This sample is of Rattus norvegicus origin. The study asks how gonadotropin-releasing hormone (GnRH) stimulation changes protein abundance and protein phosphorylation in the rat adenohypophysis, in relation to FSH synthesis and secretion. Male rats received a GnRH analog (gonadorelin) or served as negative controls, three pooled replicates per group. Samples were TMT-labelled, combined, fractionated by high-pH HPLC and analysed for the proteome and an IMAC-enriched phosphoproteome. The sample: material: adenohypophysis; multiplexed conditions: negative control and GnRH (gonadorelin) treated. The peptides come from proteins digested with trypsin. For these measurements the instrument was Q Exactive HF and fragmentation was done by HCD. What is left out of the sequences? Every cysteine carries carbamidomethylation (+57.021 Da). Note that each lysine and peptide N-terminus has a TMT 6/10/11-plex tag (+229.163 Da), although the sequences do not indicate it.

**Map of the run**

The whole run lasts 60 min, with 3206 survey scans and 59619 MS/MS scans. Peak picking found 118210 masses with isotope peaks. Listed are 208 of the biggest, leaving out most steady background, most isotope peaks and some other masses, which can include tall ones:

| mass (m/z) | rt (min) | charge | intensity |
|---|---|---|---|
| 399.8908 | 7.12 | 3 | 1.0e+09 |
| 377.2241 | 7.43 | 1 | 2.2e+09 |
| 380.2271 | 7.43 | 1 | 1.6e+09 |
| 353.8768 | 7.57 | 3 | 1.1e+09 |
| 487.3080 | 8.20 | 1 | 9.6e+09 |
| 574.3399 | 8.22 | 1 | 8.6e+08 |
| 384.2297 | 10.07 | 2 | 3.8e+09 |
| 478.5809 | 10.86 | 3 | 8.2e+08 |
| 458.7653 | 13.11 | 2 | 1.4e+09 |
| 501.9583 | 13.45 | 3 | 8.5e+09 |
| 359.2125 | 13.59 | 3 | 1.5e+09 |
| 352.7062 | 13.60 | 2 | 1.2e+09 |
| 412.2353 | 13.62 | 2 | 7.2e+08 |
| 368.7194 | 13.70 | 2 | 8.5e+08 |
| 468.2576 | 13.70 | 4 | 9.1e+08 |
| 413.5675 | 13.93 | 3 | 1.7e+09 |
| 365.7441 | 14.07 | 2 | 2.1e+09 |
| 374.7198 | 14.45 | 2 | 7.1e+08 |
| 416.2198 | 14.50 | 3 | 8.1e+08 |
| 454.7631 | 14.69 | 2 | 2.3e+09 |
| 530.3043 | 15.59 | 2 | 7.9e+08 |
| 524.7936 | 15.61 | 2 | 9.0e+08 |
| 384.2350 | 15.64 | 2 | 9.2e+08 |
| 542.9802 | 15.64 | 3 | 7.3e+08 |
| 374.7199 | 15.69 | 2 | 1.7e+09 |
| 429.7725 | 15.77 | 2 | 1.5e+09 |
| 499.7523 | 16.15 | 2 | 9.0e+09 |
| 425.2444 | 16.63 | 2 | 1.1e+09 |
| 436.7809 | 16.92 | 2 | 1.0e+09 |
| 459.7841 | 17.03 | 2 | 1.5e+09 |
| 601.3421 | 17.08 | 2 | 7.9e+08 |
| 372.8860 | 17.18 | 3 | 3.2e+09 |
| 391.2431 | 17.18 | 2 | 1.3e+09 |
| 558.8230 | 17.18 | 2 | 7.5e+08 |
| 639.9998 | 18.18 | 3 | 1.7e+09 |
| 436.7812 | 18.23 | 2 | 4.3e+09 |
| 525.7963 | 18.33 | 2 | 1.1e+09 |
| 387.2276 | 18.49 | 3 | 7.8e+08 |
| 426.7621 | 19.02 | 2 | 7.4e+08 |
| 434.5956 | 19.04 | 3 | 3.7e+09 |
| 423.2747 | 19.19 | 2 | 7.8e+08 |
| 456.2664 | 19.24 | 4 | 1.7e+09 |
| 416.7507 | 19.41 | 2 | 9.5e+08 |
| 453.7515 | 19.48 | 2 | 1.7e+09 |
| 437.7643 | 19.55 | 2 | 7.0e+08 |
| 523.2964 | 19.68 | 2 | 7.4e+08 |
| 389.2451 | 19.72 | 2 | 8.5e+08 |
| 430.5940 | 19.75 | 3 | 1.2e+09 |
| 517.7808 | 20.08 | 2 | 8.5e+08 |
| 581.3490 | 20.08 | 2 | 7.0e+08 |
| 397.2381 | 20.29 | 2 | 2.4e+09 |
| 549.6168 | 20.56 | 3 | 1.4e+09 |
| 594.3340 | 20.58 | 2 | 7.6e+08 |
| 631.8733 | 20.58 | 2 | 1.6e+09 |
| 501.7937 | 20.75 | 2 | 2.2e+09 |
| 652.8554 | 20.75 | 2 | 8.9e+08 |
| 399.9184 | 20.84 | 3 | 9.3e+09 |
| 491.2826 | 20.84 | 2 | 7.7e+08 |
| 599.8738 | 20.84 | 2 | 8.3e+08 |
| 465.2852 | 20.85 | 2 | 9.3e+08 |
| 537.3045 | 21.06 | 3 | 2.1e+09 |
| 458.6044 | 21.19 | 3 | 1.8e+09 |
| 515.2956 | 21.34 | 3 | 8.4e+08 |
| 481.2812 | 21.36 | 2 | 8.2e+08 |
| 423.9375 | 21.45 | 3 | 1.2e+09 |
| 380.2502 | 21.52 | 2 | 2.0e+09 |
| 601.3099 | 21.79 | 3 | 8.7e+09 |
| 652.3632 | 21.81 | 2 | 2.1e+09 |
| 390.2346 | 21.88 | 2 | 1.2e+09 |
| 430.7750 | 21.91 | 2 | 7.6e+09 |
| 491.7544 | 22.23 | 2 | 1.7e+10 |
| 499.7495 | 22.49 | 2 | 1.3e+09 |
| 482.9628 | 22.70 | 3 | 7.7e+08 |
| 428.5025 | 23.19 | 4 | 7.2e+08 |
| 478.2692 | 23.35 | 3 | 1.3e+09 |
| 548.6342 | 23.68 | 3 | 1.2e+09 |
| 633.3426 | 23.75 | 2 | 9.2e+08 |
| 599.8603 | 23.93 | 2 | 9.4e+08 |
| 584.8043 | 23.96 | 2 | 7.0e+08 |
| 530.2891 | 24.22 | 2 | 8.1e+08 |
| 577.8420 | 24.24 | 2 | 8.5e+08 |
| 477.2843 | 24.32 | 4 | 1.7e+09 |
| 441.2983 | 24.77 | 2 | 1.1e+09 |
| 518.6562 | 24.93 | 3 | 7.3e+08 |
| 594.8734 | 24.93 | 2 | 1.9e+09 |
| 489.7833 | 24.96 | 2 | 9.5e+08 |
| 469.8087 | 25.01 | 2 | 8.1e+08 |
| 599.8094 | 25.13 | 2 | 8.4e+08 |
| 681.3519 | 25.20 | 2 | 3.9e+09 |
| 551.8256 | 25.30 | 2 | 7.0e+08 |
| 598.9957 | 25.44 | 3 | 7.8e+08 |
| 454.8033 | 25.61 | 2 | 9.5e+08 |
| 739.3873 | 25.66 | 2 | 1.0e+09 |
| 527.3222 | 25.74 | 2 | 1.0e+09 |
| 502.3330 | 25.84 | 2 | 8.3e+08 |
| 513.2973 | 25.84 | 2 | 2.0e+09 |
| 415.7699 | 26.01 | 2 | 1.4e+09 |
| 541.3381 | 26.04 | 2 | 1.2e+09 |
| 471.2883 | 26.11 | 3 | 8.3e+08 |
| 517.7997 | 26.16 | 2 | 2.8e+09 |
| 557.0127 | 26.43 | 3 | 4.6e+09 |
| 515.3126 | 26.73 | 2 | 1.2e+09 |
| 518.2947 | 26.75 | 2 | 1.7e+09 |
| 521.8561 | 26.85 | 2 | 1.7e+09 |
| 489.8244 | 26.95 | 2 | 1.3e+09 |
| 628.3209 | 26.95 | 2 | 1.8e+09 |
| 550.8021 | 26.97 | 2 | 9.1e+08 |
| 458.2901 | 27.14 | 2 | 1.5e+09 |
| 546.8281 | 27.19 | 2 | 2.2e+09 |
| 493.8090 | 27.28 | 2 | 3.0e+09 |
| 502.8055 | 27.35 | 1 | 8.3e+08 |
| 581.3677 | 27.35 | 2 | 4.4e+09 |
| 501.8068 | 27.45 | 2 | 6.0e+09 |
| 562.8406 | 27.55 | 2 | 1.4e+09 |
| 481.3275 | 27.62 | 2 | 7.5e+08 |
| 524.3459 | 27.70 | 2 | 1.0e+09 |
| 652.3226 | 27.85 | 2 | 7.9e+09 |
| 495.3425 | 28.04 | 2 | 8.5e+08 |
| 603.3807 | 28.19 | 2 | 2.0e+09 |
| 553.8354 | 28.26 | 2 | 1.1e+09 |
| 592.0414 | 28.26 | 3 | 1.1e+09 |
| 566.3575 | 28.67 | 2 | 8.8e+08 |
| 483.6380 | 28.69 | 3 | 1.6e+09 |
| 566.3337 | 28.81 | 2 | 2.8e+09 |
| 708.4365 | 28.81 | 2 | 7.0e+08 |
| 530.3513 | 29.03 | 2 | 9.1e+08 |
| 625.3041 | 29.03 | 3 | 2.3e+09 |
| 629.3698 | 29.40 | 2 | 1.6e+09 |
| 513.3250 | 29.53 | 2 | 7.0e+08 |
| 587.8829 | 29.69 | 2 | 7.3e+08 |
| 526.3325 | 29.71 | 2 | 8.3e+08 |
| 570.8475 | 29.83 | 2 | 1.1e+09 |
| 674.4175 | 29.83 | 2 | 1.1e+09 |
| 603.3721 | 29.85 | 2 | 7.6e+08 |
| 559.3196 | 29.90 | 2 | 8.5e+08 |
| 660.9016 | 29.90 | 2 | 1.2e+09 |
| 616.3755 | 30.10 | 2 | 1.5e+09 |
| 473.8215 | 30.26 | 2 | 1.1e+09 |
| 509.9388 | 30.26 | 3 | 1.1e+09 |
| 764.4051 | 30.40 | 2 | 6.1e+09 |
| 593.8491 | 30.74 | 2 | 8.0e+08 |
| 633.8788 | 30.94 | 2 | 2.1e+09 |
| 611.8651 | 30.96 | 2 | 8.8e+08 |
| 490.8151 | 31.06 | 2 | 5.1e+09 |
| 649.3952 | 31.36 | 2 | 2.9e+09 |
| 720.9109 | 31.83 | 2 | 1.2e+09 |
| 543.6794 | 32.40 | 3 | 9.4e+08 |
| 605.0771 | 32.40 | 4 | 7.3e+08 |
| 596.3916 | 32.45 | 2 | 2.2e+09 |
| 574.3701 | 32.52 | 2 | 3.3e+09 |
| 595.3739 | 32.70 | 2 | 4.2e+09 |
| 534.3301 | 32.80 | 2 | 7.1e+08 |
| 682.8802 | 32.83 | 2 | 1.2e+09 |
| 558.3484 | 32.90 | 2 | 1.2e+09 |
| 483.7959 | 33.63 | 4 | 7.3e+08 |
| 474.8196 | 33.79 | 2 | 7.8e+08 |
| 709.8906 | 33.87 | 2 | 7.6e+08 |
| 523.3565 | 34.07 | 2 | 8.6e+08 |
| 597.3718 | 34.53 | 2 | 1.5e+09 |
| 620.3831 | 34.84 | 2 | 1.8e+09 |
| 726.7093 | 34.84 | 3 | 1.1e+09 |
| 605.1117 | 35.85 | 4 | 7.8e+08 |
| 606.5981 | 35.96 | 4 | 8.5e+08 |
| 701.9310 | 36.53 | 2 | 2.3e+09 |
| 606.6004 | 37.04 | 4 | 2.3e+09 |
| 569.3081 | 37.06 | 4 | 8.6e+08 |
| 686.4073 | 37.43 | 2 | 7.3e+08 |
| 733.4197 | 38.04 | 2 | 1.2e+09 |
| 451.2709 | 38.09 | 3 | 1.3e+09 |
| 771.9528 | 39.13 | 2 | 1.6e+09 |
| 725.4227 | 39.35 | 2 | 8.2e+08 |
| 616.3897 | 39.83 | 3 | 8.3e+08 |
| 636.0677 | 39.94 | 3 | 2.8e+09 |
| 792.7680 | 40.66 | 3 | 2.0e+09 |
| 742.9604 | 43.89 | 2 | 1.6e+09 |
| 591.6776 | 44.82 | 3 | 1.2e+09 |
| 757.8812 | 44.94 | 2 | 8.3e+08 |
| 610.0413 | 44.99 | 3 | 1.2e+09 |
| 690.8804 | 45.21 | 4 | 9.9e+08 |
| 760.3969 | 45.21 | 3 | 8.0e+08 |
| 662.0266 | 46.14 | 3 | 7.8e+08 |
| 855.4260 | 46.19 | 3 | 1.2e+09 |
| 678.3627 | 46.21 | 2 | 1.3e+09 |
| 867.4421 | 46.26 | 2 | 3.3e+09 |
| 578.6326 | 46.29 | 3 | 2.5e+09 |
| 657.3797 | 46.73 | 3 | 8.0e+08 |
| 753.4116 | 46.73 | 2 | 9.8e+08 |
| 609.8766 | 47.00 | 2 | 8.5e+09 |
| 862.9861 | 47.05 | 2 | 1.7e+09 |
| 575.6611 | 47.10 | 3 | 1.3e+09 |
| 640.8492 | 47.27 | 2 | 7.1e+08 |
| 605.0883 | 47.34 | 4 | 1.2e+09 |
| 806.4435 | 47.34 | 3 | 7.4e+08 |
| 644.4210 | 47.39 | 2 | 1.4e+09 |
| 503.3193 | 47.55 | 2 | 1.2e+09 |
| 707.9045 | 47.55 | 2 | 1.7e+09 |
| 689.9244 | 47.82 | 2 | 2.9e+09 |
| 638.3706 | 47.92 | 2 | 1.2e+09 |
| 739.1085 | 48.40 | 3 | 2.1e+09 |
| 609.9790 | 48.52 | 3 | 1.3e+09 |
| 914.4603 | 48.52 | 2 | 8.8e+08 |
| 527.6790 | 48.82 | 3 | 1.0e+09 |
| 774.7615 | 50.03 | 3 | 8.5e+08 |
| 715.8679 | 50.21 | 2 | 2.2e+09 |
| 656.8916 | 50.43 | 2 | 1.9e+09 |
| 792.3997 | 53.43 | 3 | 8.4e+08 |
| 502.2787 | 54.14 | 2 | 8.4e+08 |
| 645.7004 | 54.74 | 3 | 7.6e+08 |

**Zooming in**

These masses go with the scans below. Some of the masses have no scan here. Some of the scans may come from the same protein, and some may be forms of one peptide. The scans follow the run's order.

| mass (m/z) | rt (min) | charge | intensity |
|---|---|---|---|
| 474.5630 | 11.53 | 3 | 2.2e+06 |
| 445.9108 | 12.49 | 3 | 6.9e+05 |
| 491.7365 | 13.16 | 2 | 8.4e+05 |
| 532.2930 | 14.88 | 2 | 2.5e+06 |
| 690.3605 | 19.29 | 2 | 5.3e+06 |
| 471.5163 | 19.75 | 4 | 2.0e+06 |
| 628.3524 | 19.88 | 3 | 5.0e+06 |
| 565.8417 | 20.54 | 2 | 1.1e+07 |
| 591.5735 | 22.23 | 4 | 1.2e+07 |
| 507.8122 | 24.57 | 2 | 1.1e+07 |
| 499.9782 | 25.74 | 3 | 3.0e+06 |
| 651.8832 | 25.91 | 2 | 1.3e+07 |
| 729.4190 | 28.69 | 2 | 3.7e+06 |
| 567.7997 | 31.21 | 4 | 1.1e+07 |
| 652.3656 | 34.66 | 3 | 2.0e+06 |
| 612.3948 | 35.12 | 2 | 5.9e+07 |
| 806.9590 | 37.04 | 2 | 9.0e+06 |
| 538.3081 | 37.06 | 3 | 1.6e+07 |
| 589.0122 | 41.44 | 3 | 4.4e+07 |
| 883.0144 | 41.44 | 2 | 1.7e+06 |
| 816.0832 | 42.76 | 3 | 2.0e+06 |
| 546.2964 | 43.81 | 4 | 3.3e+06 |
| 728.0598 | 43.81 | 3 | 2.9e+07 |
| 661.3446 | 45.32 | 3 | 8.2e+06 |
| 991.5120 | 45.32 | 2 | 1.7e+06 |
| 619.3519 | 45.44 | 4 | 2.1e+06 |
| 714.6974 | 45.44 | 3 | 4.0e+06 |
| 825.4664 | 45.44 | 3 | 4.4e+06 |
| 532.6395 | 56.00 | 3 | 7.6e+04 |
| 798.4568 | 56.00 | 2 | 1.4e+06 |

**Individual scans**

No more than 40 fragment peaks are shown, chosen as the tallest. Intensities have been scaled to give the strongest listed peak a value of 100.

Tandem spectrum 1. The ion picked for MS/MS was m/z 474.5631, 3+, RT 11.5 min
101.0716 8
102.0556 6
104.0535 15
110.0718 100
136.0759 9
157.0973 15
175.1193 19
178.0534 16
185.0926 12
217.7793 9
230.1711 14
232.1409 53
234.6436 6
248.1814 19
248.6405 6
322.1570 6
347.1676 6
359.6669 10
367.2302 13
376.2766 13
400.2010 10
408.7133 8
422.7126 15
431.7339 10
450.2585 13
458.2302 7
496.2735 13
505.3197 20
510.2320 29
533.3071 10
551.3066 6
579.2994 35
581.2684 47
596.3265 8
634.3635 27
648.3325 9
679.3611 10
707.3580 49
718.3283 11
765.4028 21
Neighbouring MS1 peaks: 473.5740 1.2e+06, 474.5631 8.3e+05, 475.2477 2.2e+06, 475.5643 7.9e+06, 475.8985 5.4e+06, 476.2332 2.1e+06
Proposed peptide: EHM(ox)MDGVTTR
Confidence: 55%
Not ruled out: EHMM(ox)DGVTTR (prob. 15%); GYDQFAYDGR at M+1 (prob. 5%)
Marked peaks under the best match: {"175.1193": "y1", "533.3071": "y5", "648.3325": "y6", "496.2735": "b2", "248.6405": "b2^2", "322.1570": "b3^2", "102.0556": "imm E", "104.0535": "imm M", "110.0718": "imm H", "230.1711": "cleaved tag"}

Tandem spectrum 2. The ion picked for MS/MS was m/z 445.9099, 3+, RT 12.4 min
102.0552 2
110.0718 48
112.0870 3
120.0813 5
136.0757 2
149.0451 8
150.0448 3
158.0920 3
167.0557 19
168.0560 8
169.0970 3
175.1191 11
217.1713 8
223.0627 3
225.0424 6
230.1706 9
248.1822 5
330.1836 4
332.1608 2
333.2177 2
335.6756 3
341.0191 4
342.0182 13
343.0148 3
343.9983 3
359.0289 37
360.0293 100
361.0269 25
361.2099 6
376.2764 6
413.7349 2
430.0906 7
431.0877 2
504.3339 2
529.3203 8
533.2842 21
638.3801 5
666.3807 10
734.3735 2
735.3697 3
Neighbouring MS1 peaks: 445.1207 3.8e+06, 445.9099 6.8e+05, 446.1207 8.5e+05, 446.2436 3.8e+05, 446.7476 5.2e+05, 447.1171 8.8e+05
Proposed peptide: GIEHHPNFR
Confidence: 98%
Marked peaks: {"175.1191": "y1", "533.2842": "y4", "335.6756": "y5^2", "529.3203": "b3", "666.3807": "b4", "158.0920": "y1-17", "638.3801": "a4", "102.0552": "imm E", "110.0718": "imm H", "112.0870": "imm R-17", "120.0813": "imm F", "230.1706": "cleaved tag"}

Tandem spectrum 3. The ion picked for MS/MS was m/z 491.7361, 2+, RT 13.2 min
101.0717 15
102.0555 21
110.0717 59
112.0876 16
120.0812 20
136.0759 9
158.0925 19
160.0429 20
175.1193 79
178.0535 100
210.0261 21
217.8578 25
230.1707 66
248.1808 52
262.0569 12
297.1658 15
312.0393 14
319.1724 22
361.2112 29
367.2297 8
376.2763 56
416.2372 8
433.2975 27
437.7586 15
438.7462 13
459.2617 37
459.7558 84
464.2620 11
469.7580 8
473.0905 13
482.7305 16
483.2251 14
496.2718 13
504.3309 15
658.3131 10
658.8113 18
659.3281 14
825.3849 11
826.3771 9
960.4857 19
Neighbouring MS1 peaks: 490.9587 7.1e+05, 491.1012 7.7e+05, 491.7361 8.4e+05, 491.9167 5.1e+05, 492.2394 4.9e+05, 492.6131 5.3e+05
Proposed peptide: unidentified

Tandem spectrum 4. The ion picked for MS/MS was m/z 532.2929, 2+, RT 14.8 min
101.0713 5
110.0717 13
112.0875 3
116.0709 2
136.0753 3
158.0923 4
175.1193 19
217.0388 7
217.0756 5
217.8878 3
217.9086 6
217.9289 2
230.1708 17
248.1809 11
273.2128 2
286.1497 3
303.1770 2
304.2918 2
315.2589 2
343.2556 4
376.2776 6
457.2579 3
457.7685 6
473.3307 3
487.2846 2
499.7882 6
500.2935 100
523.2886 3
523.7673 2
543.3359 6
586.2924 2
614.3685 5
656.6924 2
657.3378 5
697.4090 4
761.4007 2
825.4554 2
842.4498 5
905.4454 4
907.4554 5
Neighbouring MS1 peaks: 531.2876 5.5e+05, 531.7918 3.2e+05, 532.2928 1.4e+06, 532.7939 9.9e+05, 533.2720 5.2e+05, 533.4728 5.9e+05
Proposed peptide: LAEAM(ox)QR
Confidence: 99%
Marked peaks: {"175.1193": "y1", "303.1770": "y2", "343.2556": "b1", "543.3359": "b3", "614.3685": "b4", "761.4007": "b5", "158.0923": "y1-17", "286.1497": "y2-17", "586.2924": "y5-64", "697.4090": "b5-64", "315.2589": "a1", "500.2935": "precursor-64^2", "523.2886": "precursor-18^2", "101.0713": "imm Q", "112.0875": "imm R-17", "230.1708": "cleaved tag"}

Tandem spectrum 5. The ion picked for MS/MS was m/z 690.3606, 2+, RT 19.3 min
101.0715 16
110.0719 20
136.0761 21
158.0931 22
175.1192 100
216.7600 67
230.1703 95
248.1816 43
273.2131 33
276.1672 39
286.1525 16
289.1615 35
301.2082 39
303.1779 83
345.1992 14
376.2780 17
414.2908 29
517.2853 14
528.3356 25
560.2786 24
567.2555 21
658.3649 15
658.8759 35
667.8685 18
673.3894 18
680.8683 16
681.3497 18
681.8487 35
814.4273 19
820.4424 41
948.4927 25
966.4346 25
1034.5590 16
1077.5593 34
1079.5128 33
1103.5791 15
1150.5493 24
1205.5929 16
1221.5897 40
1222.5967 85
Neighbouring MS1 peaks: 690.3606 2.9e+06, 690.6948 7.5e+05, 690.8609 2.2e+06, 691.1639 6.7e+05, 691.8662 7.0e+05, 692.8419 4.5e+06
Proposed peptide: ALNYEQEQR
Confidence: 99%
Marked peaks: {"175.1192": "y1", "303.1779": "y2", "560.2786": "y4", "966.4346": "y7", "1079.5128": "y8", "301.2082": "b1", "414.2908": "b2", "528.3356": "b3", "820.4424": "b5", "948.4927": "b6", "1205.5929": "b8", "158.0931": "y1-17", "286.1525": "y2-17", "673.3894": "b4-18", "273.2131": "a1", "681.3497": "precursor-18^2", "681.8487": "precursor-17^2", "101.0715": "imm Q", "136.0761": "imm Y", "230.1703": "cleaved tag"}

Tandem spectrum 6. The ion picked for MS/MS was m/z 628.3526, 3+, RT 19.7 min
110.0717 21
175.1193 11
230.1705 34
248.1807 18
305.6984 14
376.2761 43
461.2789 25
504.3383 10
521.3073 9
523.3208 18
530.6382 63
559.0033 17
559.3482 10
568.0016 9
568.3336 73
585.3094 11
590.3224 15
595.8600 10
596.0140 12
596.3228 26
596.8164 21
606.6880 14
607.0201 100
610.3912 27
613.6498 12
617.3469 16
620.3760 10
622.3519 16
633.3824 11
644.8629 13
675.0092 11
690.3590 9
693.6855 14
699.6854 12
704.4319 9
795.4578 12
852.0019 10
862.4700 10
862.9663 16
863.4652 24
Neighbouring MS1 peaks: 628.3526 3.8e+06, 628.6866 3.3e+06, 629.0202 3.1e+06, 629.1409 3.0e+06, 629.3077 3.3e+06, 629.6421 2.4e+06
Proposed peptide: RLHGLDEEAEQK
Confidence: 90%
Marked peaks: {"376.2761": "y1", "504.3383": "y2", "633.3824": "y3", "461.2789": "b6^2", "590.3224": "b8^2", "690.3590": "b10^2", "622.3519": "precursor-18^3", "110.0717": "imm H", "230.1705": "cleaved tag"}

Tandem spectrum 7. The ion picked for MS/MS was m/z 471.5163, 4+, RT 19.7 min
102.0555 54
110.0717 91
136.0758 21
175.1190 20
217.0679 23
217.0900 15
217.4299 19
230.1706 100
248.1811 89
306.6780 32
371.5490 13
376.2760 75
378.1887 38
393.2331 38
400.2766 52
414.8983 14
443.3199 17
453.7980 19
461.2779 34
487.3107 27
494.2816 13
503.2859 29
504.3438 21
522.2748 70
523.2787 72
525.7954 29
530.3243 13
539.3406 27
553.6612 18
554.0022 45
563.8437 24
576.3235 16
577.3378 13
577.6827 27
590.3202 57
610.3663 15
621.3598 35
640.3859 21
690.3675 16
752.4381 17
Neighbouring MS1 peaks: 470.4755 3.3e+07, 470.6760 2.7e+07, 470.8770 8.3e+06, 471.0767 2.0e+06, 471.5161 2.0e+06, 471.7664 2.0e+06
Same neutral mass as scan 6, at another charge and at about the same time. Recurring here: that scan's b6^2, b8^2, b10^2, y1 and y2.
Proposed peptide: RLHGLDEEAEQK
Confidence: 90%
Marked peaks: {"376.2760": "y1", "504.3438": "y2", "461.2779": "b6^2", "525.7954": "b7^2", "590.3202": "b8^2", "690.3675": "b10^2", "487.3107": "y2-17", "102.0555": "imm E", "110.0717": "imm H", "230.1706": "cleaved tag"}

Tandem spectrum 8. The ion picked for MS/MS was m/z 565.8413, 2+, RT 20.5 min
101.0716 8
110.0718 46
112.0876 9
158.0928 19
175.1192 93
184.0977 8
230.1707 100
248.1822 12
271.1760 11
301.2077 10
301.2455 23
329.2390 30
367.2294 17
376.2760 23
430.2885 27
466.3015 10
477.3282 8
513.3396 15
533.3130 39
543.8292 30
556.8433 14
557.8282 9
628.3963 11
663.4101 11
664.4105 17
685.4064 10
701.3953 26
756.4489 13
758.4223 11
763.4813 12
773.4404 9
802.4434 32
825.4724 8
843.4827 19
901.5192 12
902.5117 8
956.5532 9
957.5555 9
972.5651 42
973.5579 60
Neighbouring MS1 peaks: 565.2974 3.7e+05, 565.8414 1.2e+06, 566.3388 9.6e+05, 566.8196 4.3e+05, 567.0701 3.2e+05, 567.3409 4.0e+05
Proposed peptide: VTPTQSLR
Confidence: 99%
Marked peaks: {"175.1192": "y1", "701.3953": "y6", "802.4434": "y7", "329.2390": "b1", "430.2885": "b2", "628.3963": "b4", "756.4489": "b5", "843.4827": "b6", "956.5532": "b7", "158.0928": "y1-17", "271.1760": "y2-17", "825.4724": "b6-18", "301.2455": "a1", "556.8433": "precursor-18^2", "101.0716": "imm Q", "112.0876": "imm R-17", "230.1707": "cleaved tag", "957.5555": "b7 M+1"}

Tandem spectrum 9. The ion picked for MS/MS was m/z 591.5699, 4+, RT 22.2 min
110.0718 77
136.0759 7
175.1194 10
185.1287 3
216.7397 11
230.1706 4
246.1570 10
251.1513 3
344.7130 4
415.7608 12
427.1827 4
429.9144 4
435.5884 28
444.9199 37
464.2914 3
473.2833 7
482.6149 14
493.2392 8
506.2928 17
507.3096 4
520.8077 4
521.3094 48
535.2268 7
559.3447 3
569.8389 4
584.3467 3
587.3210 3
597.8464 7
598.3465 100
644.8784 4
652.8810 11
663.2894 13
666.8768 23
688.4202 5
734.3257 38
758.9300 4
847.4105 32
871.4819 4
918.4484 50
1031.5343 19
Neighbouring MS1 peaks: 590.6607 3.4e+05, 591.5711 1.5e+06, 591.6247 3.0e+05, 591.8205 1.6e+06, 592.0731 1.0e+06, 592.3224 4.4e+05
Proposed peptide: NKEPNPGHLAIAQCEAR
Confidence: 90%
Marked peaks: {"175.1194": "y1", "246.1570": "y2", "535.2268": "y4", "663.2894": "y5", "734.3257": "y6", "847.4105": "y7", "918.4484": "y8", "1031.5343": "y9", "415.7608": "b3^2", "464.2914": "b4^2", "521.3094": "b5^2", "569.8389": "b6^2", "598.3465": "b7^2", "666.8768": "b8^2", "444.9199": "b8^3", "482.6149": "b9^3", "758.9300": "b10^2", "506.2928": "b10^3", "587.3210": "precursor-17^4", "185.1287": "internal LA", "251.1513": "internal HL", "110.0718": "imm H", "230.1706": "cleaved tag"}

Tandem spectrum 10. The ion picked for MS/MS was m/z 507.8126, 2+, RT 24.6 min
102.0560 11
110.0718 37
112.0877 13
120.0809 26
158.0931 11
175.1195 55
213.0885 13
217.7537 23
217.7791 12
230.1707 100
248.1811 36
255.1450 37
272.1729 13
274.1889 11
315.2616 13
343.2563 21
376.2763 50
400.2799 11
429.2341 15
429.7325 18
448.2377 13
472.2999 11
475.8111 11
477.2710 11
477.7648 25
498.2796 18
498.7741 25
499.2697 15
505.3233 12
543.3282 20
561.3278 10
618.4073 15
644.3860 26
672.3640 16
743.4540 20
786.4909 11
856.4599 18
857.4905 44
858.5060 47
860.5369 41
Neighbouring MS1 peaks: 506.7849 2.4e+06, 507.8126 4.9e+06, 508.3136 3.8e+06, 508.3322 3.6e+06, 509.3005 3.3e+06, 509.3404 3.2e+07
Proposed peptide: IEATVPR
Confidence: 90%
Marked peaks: {"175.1195": "y1", "272.1729": "y2", "672.3640": "y6", "343.2563": "b1", "472.2999": "b2", "644.3860": "b4", "743.4540": "b5", "158.0931": "y1-17", "255.1450": "y2-17", "315.2616": "a1", "102.0560": "imm E", "112.0877": "imm R-17", "230.1707": "cleaved tag"}

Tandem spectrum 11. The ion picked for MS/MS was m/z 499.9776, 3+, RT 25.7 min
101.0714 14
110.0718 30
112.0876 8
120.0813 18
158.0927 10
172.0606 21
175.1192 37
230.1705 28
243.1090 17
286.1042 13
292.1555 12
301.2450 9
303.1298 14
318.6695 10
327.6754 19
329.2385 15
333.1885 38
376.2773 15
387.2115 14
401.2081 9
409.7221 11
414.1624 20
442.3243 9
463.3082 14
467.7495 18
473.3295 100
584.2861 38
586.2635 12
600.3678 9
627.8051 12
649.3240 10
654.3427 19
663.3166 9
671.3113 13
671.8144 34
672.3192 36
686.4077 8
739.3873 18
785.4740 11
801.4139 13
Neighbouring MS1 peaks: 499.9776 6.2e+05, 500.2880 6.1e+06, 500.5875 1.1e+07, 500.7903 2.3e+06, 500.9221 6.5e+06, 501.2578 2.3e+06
Proposed peptide: QLTGGVLHSK
Confidence: 90%
Marked peaks: {"376.2773": "y1", "463.3082": "y2", "600.3678": "y3", "686.4077": "b5", "785.4740": "b6", "101.0714": "imm Q", "110.0718": "imm H", "230.1705": "cleaved tag"}

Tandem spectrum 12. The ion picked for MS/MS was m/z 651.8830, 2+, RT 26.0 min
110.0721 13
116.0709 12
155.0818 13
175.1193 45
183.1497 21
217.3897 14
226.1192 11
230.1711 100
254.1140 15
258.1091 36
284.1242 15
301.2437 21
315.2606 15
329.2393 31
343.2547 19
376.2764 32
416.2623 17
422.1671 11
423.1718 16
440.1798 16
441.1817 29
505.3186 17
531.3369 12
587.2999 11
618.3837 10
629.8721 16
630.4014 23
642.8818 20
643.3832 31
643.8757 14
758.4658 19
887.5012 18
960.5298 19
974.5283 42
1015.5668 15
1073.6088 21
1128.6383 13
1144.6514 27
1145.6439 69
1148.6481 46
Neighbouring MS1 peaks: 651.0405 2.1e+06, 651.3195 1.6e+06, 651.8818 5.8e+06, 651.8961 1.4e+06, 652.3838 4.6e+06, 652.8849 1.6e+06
Proposed peptide: VTTVQEQLR
Confidence: 99%
Marked peaks: {"175.1193": "y1", "416.2623": "y3", "974.5283": "y8", "329.2393": "b1", "531.3369": "b3", "630.4014": "b4", "758.4658": "b5", "887.5012": "b6", "1015.5668": "b7", "1128.6383": "b8", "301.2437": "a1", "642.8818": "precursor-18^2", "230.1711": "cleaved tag", "643.3832": "precursor-18^2 M+1"}

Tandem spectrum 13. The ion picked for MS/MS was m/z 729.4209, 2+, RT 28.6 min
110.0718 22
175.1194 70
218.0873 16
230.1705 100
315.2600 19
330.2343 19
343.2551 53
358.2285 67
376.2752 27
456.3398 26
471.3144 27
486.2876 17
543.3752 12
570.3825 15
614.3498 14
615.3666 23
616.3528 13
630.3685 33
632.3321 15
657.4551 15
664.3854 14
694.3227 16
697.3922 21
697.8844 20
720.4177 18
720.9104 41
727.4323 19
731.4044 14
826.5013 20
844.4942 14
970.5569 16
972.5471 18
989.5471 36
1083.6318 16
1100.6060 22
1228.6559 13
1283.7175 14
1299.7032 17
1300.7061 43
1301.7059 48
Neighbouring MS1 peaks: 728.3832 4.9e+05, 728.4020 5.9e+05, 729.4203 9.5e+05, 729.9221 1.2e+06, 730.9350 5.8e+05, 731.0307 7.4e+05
Proposed peptide: QQQLVSGLAER
Confidence: 99%
Marked peaks: {"175.1194": "y1", "632.3321": "y6", "731.4044": "y7", "844.4942": "y8", "972.5471": "y9", "1100.6060": "y10", "358.2285": "b1", "486.2876": "b2", "614.3498": "b3", "727.4323": "b4", "826.5013": "b5", "970.5569": "b7", "1083.6318": "b8", "1283.7175": "b10", "330.2343": "a1", "720.4177": "precursor-18^2", "720.9104": "precursor-17^2", "230.1705": "cleaved tag"}

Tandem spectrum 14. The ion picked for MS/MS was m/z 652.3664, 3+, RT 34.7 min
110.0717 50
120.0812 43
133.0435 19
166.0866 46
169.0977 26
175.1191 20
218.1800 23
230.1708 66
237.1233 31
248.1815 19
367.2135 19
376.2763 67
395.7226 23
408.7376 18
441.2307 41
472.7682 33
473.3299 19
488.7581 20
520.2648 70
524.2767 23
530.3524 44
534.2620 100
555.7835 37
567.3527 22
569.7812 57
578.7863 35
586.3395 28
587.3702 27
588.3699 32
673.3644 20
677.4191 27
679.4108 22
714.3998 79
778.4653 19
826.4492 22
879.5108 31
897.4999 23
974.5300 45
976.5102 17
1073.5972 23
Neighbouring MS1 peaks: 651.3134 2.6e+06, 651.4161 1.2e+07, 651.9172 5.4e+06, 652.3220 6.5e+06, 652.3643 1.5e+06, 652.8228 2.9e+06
Proposed peptide: TPSAQPAVTTVQEQLR
Confidence: 90%
Marked peaks: {"175.1191": "y1", "673.3644": "y5", "974.5300": "y8", "1073.5972": "y9", "586.3395": "b4", "714.3998": "b5", "230.1708": "cleaved tag"}

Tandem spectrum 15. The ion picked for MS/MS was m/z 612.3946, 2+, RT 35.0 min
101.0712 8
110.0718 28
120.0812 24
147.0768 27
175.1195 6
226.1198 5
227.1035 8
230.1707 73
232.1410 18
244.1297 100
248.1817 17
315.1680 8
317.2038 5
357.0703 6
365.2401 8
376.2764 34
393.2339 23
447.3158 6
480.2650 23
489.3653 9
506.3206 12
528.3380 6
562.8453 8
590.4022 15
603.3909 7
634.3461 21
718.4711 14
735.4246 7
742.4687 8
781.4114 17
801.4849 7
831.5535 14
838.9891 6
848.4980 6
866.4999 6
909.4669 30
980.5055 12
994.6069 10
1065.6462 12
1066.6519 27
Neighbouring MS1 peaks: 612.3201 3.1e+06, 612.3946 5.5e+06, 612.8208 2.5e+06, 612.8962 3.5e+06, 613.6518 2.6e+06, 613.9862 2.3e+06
Proposed peptide: YLSAALK
Confidence: 50%
Marked peaks: {"376.2764": "y1", "489.3653": "y2", "718.4711": "y5", "831.5535": "y6", "393.2339": "b1", "506.3206": "b2", "735.4246": "b5", "848.4980": "b6", "365.2401": "a1", "603.3909": "precursor-18^2", "230.1707": "cleaved tag"}

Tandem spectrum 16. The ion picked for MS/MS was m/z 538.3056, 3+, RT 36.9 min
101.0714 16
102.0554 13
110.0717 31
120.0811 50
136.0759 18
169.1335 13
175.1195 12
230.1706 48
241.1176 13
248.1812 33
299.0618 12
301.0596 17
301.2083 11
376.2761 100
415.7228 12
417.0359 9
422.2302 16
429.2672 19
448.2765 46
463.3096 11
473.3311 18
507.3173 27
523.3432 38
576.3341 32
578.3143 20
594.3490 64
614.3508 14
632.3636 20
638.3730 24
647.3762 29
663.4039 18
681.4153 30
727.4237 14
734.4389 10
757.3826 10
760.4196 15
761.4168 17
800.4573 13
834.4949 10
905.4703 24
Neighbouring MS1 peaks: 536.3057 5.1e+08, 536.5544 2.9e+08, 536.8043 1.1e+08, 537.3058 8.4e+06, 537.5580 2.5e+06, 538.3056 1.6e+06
Proposed peptide: AFPSQTAGTFK
Confidence: 90%
Marked peaks: {"376.2761": "y1", "523.3432": "y2", "681.4153": "y4", "301.2083": "b1", "448.2765": "b2", "632.3636": "b4", "760.4196": "b5", "663.4039": "y4-18", "734.4389": "y5-18", "614.3508": "b4-18", "101.0714": "imm Q", "120.0811": "imm F", "230.1706": "cleaved tag"}
Probable co-eluting peptide: AQFANSGLSMK, charge 3, m/z 537.97; its peaks: b2 429.2672, y2 507.3173, b3 576.3341, y3 594.3490, b4 647.3762, b5 761.4168, b7 905.4703

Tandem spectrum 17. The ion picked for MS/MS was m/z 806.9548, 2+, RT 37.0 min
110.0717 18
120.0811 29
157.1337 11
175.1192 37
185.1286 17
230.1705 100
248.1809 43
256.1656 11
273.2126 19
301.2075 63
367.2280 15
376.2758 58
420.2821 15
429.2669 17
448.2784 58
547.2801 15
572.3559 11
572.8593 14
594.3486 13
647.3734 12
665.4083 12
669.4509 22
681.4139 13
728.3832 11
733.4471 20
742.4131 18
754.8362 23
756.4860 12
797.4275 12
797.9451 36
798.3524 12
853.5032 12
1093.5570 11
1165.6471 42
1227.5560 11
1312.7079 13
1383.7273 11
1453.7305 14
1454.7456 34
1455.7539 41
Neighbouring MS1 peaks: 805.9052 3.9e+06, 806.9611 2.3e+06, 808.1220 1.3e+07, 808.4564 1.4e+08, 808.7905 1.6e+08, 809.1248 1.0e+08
Same neutral mass as scan 16, in a different charge state and at about the same time. The peaks in common include scan 16's b1, b2, y1 and y4.
Proposed peptide: AFPSQTAGTFK
Confidence: 90%
Marked peaks: {"376.2758": "y1", "681.4139": "y4", "853.5032": "y6", "1165.6471": "y9", "1312.7079": "y10", "301.2075": "b1", "448.2784": "b2", "742.4131": "b5-18", "273.2126": "a1", "420.2821": "a2", "797.9451": "precursor-18^2", "120.0811": "imm F", "230.1705": "cleaved tag"}

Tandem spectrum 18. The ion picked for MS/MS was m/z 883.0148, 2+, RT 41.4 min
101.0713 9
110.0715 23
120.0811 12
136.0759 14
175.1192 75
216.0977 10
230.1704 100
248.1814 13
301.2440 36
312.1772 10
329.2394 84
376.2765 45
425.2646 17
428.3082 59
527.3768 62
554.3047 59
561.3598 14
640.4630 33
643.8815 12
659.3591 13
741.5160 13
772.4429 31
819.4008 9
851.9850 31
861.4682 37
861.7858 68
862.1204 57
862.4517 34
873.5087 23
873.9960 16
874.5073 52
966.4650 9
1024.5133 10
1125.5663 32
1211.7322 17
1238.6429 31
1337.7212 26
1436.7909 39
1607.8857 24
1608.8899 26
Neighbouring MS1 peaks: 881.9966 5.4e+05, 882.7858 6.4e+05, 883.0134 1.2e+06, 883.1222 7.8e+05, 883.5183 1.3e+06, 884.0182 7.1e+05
Proposed peptide: VVVITQNIDELHR
Confidence: 99%
Marked peaks: {"175.1192": "y1", "312.1772": "y2", "425.2646": "y3", "554.3047": "y4", "1024.5133": "y8", "1125.5663": "y9", "1238.6429": "y10", "1337.7212": "y11", "1436.7909": "y12", "329.2394": "b1", "428.3082": "b2", "527.3768": "b3", "640.4630": "b4", "741.5160": "b5", "1211.7322": "b9", "301.2440": "a1", "874.5073": "precursor-17^2", "101.0713": "imm Q", "110.0715": "imm H", "230.1704": "cleaved tag"}

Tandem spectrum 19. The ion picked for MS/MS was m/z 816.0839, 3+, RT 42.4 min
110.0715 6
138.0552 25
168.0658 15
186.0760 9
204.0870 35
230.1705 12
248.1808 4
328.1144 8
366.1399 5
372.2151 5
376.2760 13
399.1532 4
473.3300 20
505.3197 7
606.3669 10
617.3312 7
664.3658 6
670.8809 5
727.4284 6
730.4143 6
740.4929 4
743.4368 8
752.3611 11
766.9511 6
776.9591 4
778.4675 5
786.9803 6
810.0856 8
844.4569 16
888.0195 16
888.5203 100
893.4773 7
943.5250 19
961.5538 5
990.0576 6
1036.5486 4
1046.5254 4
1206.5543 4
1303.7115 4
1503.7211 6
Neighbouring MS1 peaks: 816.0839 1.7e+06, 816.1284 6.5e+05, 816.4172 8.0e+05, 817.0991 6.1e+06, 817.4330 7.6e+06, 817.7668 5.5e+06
Proposed peptide: QCVINVPSLCGMDHTEK
Confidence: 99%
Marked peaks: {"376.2760": "y1", "505.3197": "y2", "606.3669": "y3", "743.4368": "y4", "372.2151": "y4^2", "1046.5254": "y7", "1206.5543": "y8", "1503.7211": "y11", "752.3611": "y11^2", "617.3312": "b3", "730.4143": "b4", "844.4569": "b5", "943.5250": "b6", "810.0856": "precursor-18^3", "110.0715": "imm H", "230.1705": "cleaved tag"}

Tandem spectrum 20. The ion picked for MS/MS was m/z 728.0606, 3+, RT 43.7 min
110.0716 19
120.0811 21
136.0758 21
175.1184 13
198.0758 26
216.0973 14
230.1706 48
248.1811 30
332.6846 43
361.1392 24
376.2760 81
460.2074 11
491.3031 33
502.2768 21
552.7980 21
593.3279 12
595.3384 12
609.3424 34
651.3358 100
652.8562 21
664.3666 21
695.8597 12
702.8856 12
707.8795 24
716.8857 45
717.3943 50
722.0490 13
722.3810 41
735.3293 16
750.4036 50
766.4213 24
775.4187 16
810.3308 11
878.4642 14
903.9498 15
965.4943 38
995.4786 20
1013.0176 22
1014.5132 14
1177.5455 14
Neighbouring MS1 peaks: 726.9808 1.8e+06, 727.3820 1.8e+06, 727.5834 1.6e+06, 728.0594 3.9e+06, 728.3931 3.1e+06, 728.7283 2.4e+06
Proposed peptide: YRDPLETLSQVCDK
Confidence: 99%
Marked peaks: {"376.2760": "y1", "491.3031": "y2", "651.3358": "y3", "750.4036": "y4", "878.4642": "y5", "965.4943": "y6", "664.3666": "b3", "332.6846": "b3^2", "502.2768": "b6^2", "552.7980": "b7^2", "609.3424": "b8^2", "652.8562": "b9^2", "716.8857": "b10^2", "766.4213": "b11^2", "903.9498": "b13^2", "707.8795": "b10-18^2", "722.0490": "precursor-18^3", "722.3810": "precursor-17^3", "216.0973": "internal SQ", "136.0758": "imm Y", "230.1706": "cleaved tag"}

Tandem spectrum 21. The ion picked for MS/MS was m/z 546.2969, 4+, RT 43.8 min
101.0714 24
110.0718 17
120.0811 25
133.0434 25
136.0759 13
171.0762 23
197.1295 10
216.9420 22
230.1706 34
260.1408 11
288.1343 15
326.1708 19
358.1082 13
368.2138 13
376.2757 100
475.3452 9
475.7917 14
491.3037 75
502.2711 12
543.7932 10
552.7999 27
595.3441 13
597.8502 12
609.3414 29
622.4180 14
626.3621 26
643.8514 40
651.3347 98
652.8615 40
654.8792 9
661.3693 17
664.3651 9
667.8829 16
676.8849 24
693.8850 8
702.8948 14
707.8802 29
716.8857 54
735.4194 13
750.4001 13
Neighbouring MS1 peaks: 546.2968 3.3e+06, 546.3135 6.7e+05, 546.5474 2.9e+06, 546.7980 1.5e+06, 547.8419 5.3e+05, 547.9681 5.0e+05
Same neutral mass as scan 20, at another charge and at about the same time. Shared peaks include that scan's b7^2, b8^2, b9^2, b10^2, y1, y2, y3 and y4.
Proposed peptide: YRDPLETLSQVCDK
Confidence: 99%
Marked peaks: {"376.2757": "y1", "491.3037": "y2", "651.3347": "y3", "326.1708": "y3^2", "750.4001": "y4", "664.3651": "b3", "502.2711": "b6^2", "552.7999": "b7^2", "609.3414": "b8^2", "652.8615": "b9^2", "716.8857": "b10^2", "543.7932": "b7-18^2", "643.8514": "b9-18^2", "707.8802": "b10-18^2", "101.0714": "imm Q", "133.0434": "imm C(cam)", "136.0759": "imm Y", "230.1706": "cleaved tag"}

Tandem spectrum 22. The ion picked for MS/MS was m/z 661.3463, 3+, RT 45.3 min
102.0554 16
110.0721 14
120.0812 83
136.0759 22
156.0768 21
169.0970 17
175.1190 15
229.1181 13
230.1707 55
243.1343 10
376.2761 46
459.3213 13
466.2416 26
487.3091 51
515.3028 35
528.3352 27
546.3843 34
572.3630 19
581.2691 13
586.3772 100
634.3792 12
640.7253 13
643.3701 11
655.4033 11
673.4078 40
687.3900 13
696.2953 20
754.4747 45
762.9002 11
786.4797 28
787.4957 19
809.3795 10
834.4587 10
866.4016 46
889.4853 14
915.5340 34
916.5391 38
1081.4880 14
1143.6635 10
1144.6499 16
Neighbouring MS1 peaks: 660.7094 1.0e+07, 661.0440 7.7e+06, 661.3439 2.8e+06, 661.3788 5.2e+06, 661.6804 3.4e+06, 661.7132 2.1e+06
Proposed peptide: SVAVPAFSQGLDDYGAR
Confidence: 99%
Marked peaks: {"175.1190": "y1", "466.2416": "y4", "581.2691": "y5", "696.2953": "y6", "809.3795": "y7", "866.4016": "y8", "1081.4880": "y10", "487.3091": "b3", "586.3772": "b4", "754.4747": "b6", "169.0970": "internal PA", "229.1181": "internal LD", "120.0812": "imm F", "136.0759": "imm Y", "230.1707": "cleaved tag"}

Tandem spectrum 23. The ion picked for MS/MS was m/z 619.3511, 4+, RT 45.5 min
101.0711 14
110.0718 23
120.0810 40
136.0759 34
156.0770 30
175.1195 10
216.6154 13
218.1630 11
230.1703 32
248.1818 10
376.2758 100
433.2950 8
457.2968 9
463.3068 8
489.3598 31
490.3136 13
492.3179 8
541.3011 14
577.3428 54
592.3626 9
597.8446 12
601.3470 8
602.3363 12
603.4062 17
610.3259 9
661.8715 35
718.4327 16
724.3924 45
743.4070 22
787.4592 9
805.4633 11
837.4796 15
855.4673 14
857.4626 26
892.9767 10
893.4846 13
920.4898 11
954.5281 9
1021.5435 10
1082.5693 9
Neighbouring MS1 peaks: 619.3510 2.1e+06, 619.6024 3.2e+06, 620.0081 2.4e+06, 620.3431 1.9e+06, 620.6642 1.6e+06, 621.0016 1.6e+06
Proposed peptide: YSDKELQYIDAISNK
Confidence: 99%
Marked peaks: {"376.2758": "y1", "490.3136": "y2", "577.3428": "y3", "541.3011": "b5^2", "597.8446": "b6^2", "661.8715": "b7^2", "743.4070": "b8^2", "857.4626": "b10^2", "892.9767": "b11^2", "602.3363": "internal DKE", "101.0711": "imm Q", "136.0759": "imm Y", "230.1703": "cleaved tag", "893.4846": "b11^2 M+1"}

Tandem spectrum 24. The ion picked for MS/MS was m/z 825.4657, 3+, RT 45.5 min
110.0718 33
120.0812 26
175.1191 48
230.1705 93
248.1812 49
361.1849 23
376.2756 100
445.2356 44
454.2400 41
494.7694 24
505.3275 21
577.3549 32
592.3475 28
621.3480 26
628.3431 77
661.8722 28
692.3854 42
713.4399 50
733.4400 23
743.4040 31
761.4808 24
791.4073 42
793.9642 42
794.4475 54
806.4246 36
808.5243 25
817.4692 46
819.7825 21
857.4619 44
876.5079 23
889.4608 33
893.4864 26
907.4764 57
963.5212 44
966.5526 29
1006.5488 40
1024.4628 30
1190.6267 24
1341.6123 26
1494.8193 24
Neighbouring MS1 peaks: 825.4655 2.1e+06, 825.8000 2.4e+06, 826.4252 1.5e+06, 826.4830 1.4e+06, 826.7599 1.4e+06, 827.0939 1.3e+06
Same neutral mass as scan 23, at another charge and at about the same time. Recurring here: that scan's b7^2, b8^2, b10^2, y1 and y3.
Proposed peptide: YSDKELQYIDAISNK
Confidence: 90%
Marked peaks: {"376.2756": "y1", "577.3549": "y3", "761.4808": "y5", "876.5079": "y6", "661.8722": "b7^2", "743.4040": "b8^2", "857.4619": "b10^2", "819.7825": "precursor-17^3", "230.1705": "cleaved tag"}

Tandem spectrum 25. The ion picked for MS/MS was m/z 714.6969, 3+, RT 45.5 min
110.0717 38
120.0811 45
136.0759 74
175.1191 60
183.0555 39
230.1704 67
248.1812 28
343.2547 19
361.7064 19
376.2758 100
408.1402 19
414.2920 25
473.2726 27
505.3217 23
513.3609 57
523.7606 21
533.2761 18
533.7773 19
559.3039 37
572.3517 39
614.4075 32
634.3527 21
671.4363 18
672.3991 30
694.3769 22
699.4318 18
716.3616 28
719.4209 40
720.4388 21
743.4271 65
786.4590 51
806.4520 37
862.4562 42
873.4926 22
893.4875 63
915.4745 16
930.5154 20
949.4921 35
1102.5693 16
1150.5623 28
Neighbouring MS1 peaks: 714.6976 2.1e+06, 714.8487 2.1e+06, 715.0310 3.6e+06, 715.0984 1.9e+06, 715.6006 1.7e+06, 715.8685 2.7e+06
Proposed peptide: IAVTGDSGN(deam)GM(ox)SSFVNALR
Confidence: 90%
Marked peaks: {"175.1191": "y1", "572.3517": "y5", "719.4209": "y6", "806.4520": "y7", "893.4875": "y8", "343.2547": "b1", "414.2920": "b2", "513.3609": "b3", "614.4075": "b4", "671.4363": "b5", "786.4590": "b6", "873.4926": "b7", "930.5154": "b8", "1102.5693": "b10", "120.0811": "imm F", "230.1704": "cleaved tag"}

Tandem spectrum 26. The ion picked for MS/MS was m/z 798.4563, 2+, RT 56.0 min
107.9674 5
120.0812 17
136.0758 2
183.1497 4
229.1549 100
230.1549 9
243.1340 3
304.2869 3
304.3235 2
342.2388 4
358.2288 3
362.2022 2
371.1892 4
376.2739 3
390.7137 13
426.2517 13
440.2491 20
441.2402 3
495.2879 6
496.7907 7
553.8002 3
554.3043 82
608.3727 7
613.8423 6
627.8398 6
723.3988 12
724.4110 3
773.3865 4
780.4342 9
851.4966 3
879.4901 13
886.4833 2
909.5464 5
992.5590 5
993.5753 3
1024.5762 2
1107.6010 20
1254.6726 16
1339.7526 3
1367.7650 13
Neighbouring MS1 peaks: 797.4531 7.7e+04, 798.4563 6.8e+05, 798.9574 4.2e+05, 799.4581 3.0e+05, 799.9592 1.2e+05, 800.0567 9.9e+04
Proposed peptide: QHLDGVLDFLPL
Confidence: 99%
Marked peaks: {"229.1549": "y2", "342.2388": "y3", "358.2288": "b1", "495.2879": "b2", "608.3727": "b3", "723.3988": "b4", "879.4901": "b6", "440.2491": "b6^2", "496.7907": "b7^2", "1107.6010": "b8", "554.3043": "b8^2", "1254.6726": "b9", "627.8398": "b9^2", "1367.7650": "b10", "851.4966": "a6", "1339.7526": "a10", "120.0812": "imm F"}

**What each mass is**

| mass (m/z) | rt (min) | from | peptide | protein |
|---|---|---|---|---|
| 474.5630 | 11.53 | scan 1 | EHM(ox)MDGVTTR (uncertain) | Prkca, if the peptide is right |
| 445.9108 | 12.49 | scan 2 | GIEHHPNFR | Gne |
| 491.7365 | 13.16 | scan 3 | unknown | - |
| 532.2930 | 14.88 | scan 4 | LAEAM(ox)QR | Igtp |
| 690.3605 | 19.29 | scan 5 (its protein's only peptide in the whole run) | ALNYEQEQR | Osbp2 (rests on one peptide) |
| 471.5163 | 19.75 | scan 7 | RLHGLDEEAEQK | Mcm4 |
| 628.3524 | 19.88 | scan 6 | RLHGLDEEAEQK | Mcm4 |
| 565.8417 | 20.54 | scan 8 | VTPTQSLR | Mcm4 |
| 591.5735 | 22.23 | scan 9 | NKEPNPGHLAIAQCEAR | Sirt5 |
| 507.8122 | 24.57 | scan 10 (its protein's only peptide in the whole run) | IEATVPR | Papln (rests on one peptide) |
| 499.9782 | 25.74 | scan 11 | QLTGGVLHSK | Pld4 |
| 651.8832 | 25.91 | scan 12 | VTTVQEQLR | Pld4 |
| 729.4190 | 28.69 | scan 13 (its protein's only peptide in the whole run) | QQQLVSGLAER | Fnbp4 (rests on one peptide) |
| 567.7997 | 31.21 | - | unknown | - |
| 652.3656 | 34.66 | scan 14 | TPSAQPAVTTVQEQLR | Pld4 |
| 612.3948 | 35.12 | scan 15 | YLSAALK (uncertain) | Baiap2, if the peptide is right |
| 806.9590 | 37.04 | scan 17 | AFPSQTAGTFK | Baiap2 |
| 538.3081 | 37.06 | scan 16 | AFPSQTAGTFK | Baiap2 |
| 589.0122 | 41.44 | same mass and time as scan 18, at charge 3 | VVVITQNIDELHR | Sirt5 |
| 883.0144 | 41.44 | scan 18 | VVVITQNIDELHR | Sirt5 |
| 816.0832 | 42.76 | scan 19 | QCVINVPSLCGMDHTEK | Prkca |
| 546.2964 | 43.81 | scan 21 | YRDPLETLSQVCDK | Igtp |
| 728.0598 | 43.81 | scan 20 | YRDPLETLSQVCDK | Igtp |
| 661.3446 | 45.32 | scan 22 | SVAVPAFSQGLDDYGAR | Baiap2 |
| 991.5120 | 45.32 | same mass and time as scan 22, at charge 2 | SVAVPAFSQGLDDYGAR | Baiap2 |
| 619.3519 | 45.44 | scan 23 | YSDKELQYIDAISNK | Baiap2 |
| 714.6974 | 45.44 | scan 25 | IAVTGDSGN(deam)GM(ox)SSFVNALR | Igtp |
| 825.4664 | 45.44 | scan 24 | YSDKELQYIDAISNK | Baiap2 |
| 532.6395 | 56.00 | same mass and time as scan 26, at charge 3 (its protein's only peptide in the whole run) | QHLDGVLDFLPL | Complement C2 (A0A8J8YKQ8) (rests on one peptide) |
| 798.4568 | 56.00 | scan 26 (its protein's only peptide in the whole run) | QHLDGVLDFLPL | Complement C2 (A0A8J8YKQ8) (rests on one peptide) |

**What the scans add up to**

- Scans 4, 20, 21 and 25: 3 peptides of Ac2-233 (Igtp, Q7TPJ1). These scans cover residues 596-614, 691-697 and 774-787 of its 1431 residues.
- Scans 6, 7 and 8: 2 peptides of DNA replication licensing factor MCM4 (Mcm4, A6JSR9). These scans cover residues 18-25 and 427-438 of its 862 residues.
- Scans 9 and 18: 2 peptides of NAD-dependent protein deacylase sirtuin-5, mitochondrial (Sirt5, Q68FX9). These scans cover residues 111-127 and 135-147 of its 310 residues.
- Scans 11, 12 and 14: 3 peptides of spleen exonuclease (Pld4, A6KBW2). These scans cover residues 231-240 and 488-503 of its 529 residues.
- Scans 16, 17, 22, 23 and 24: 3 peptides of BAR/IMD domain-containing adapter protein 2 (Baiap2, Q6GMN2). These scans cover residues 157-171, 478-488 and 493-509 of its 535 residues. Scan 15 may belong here too.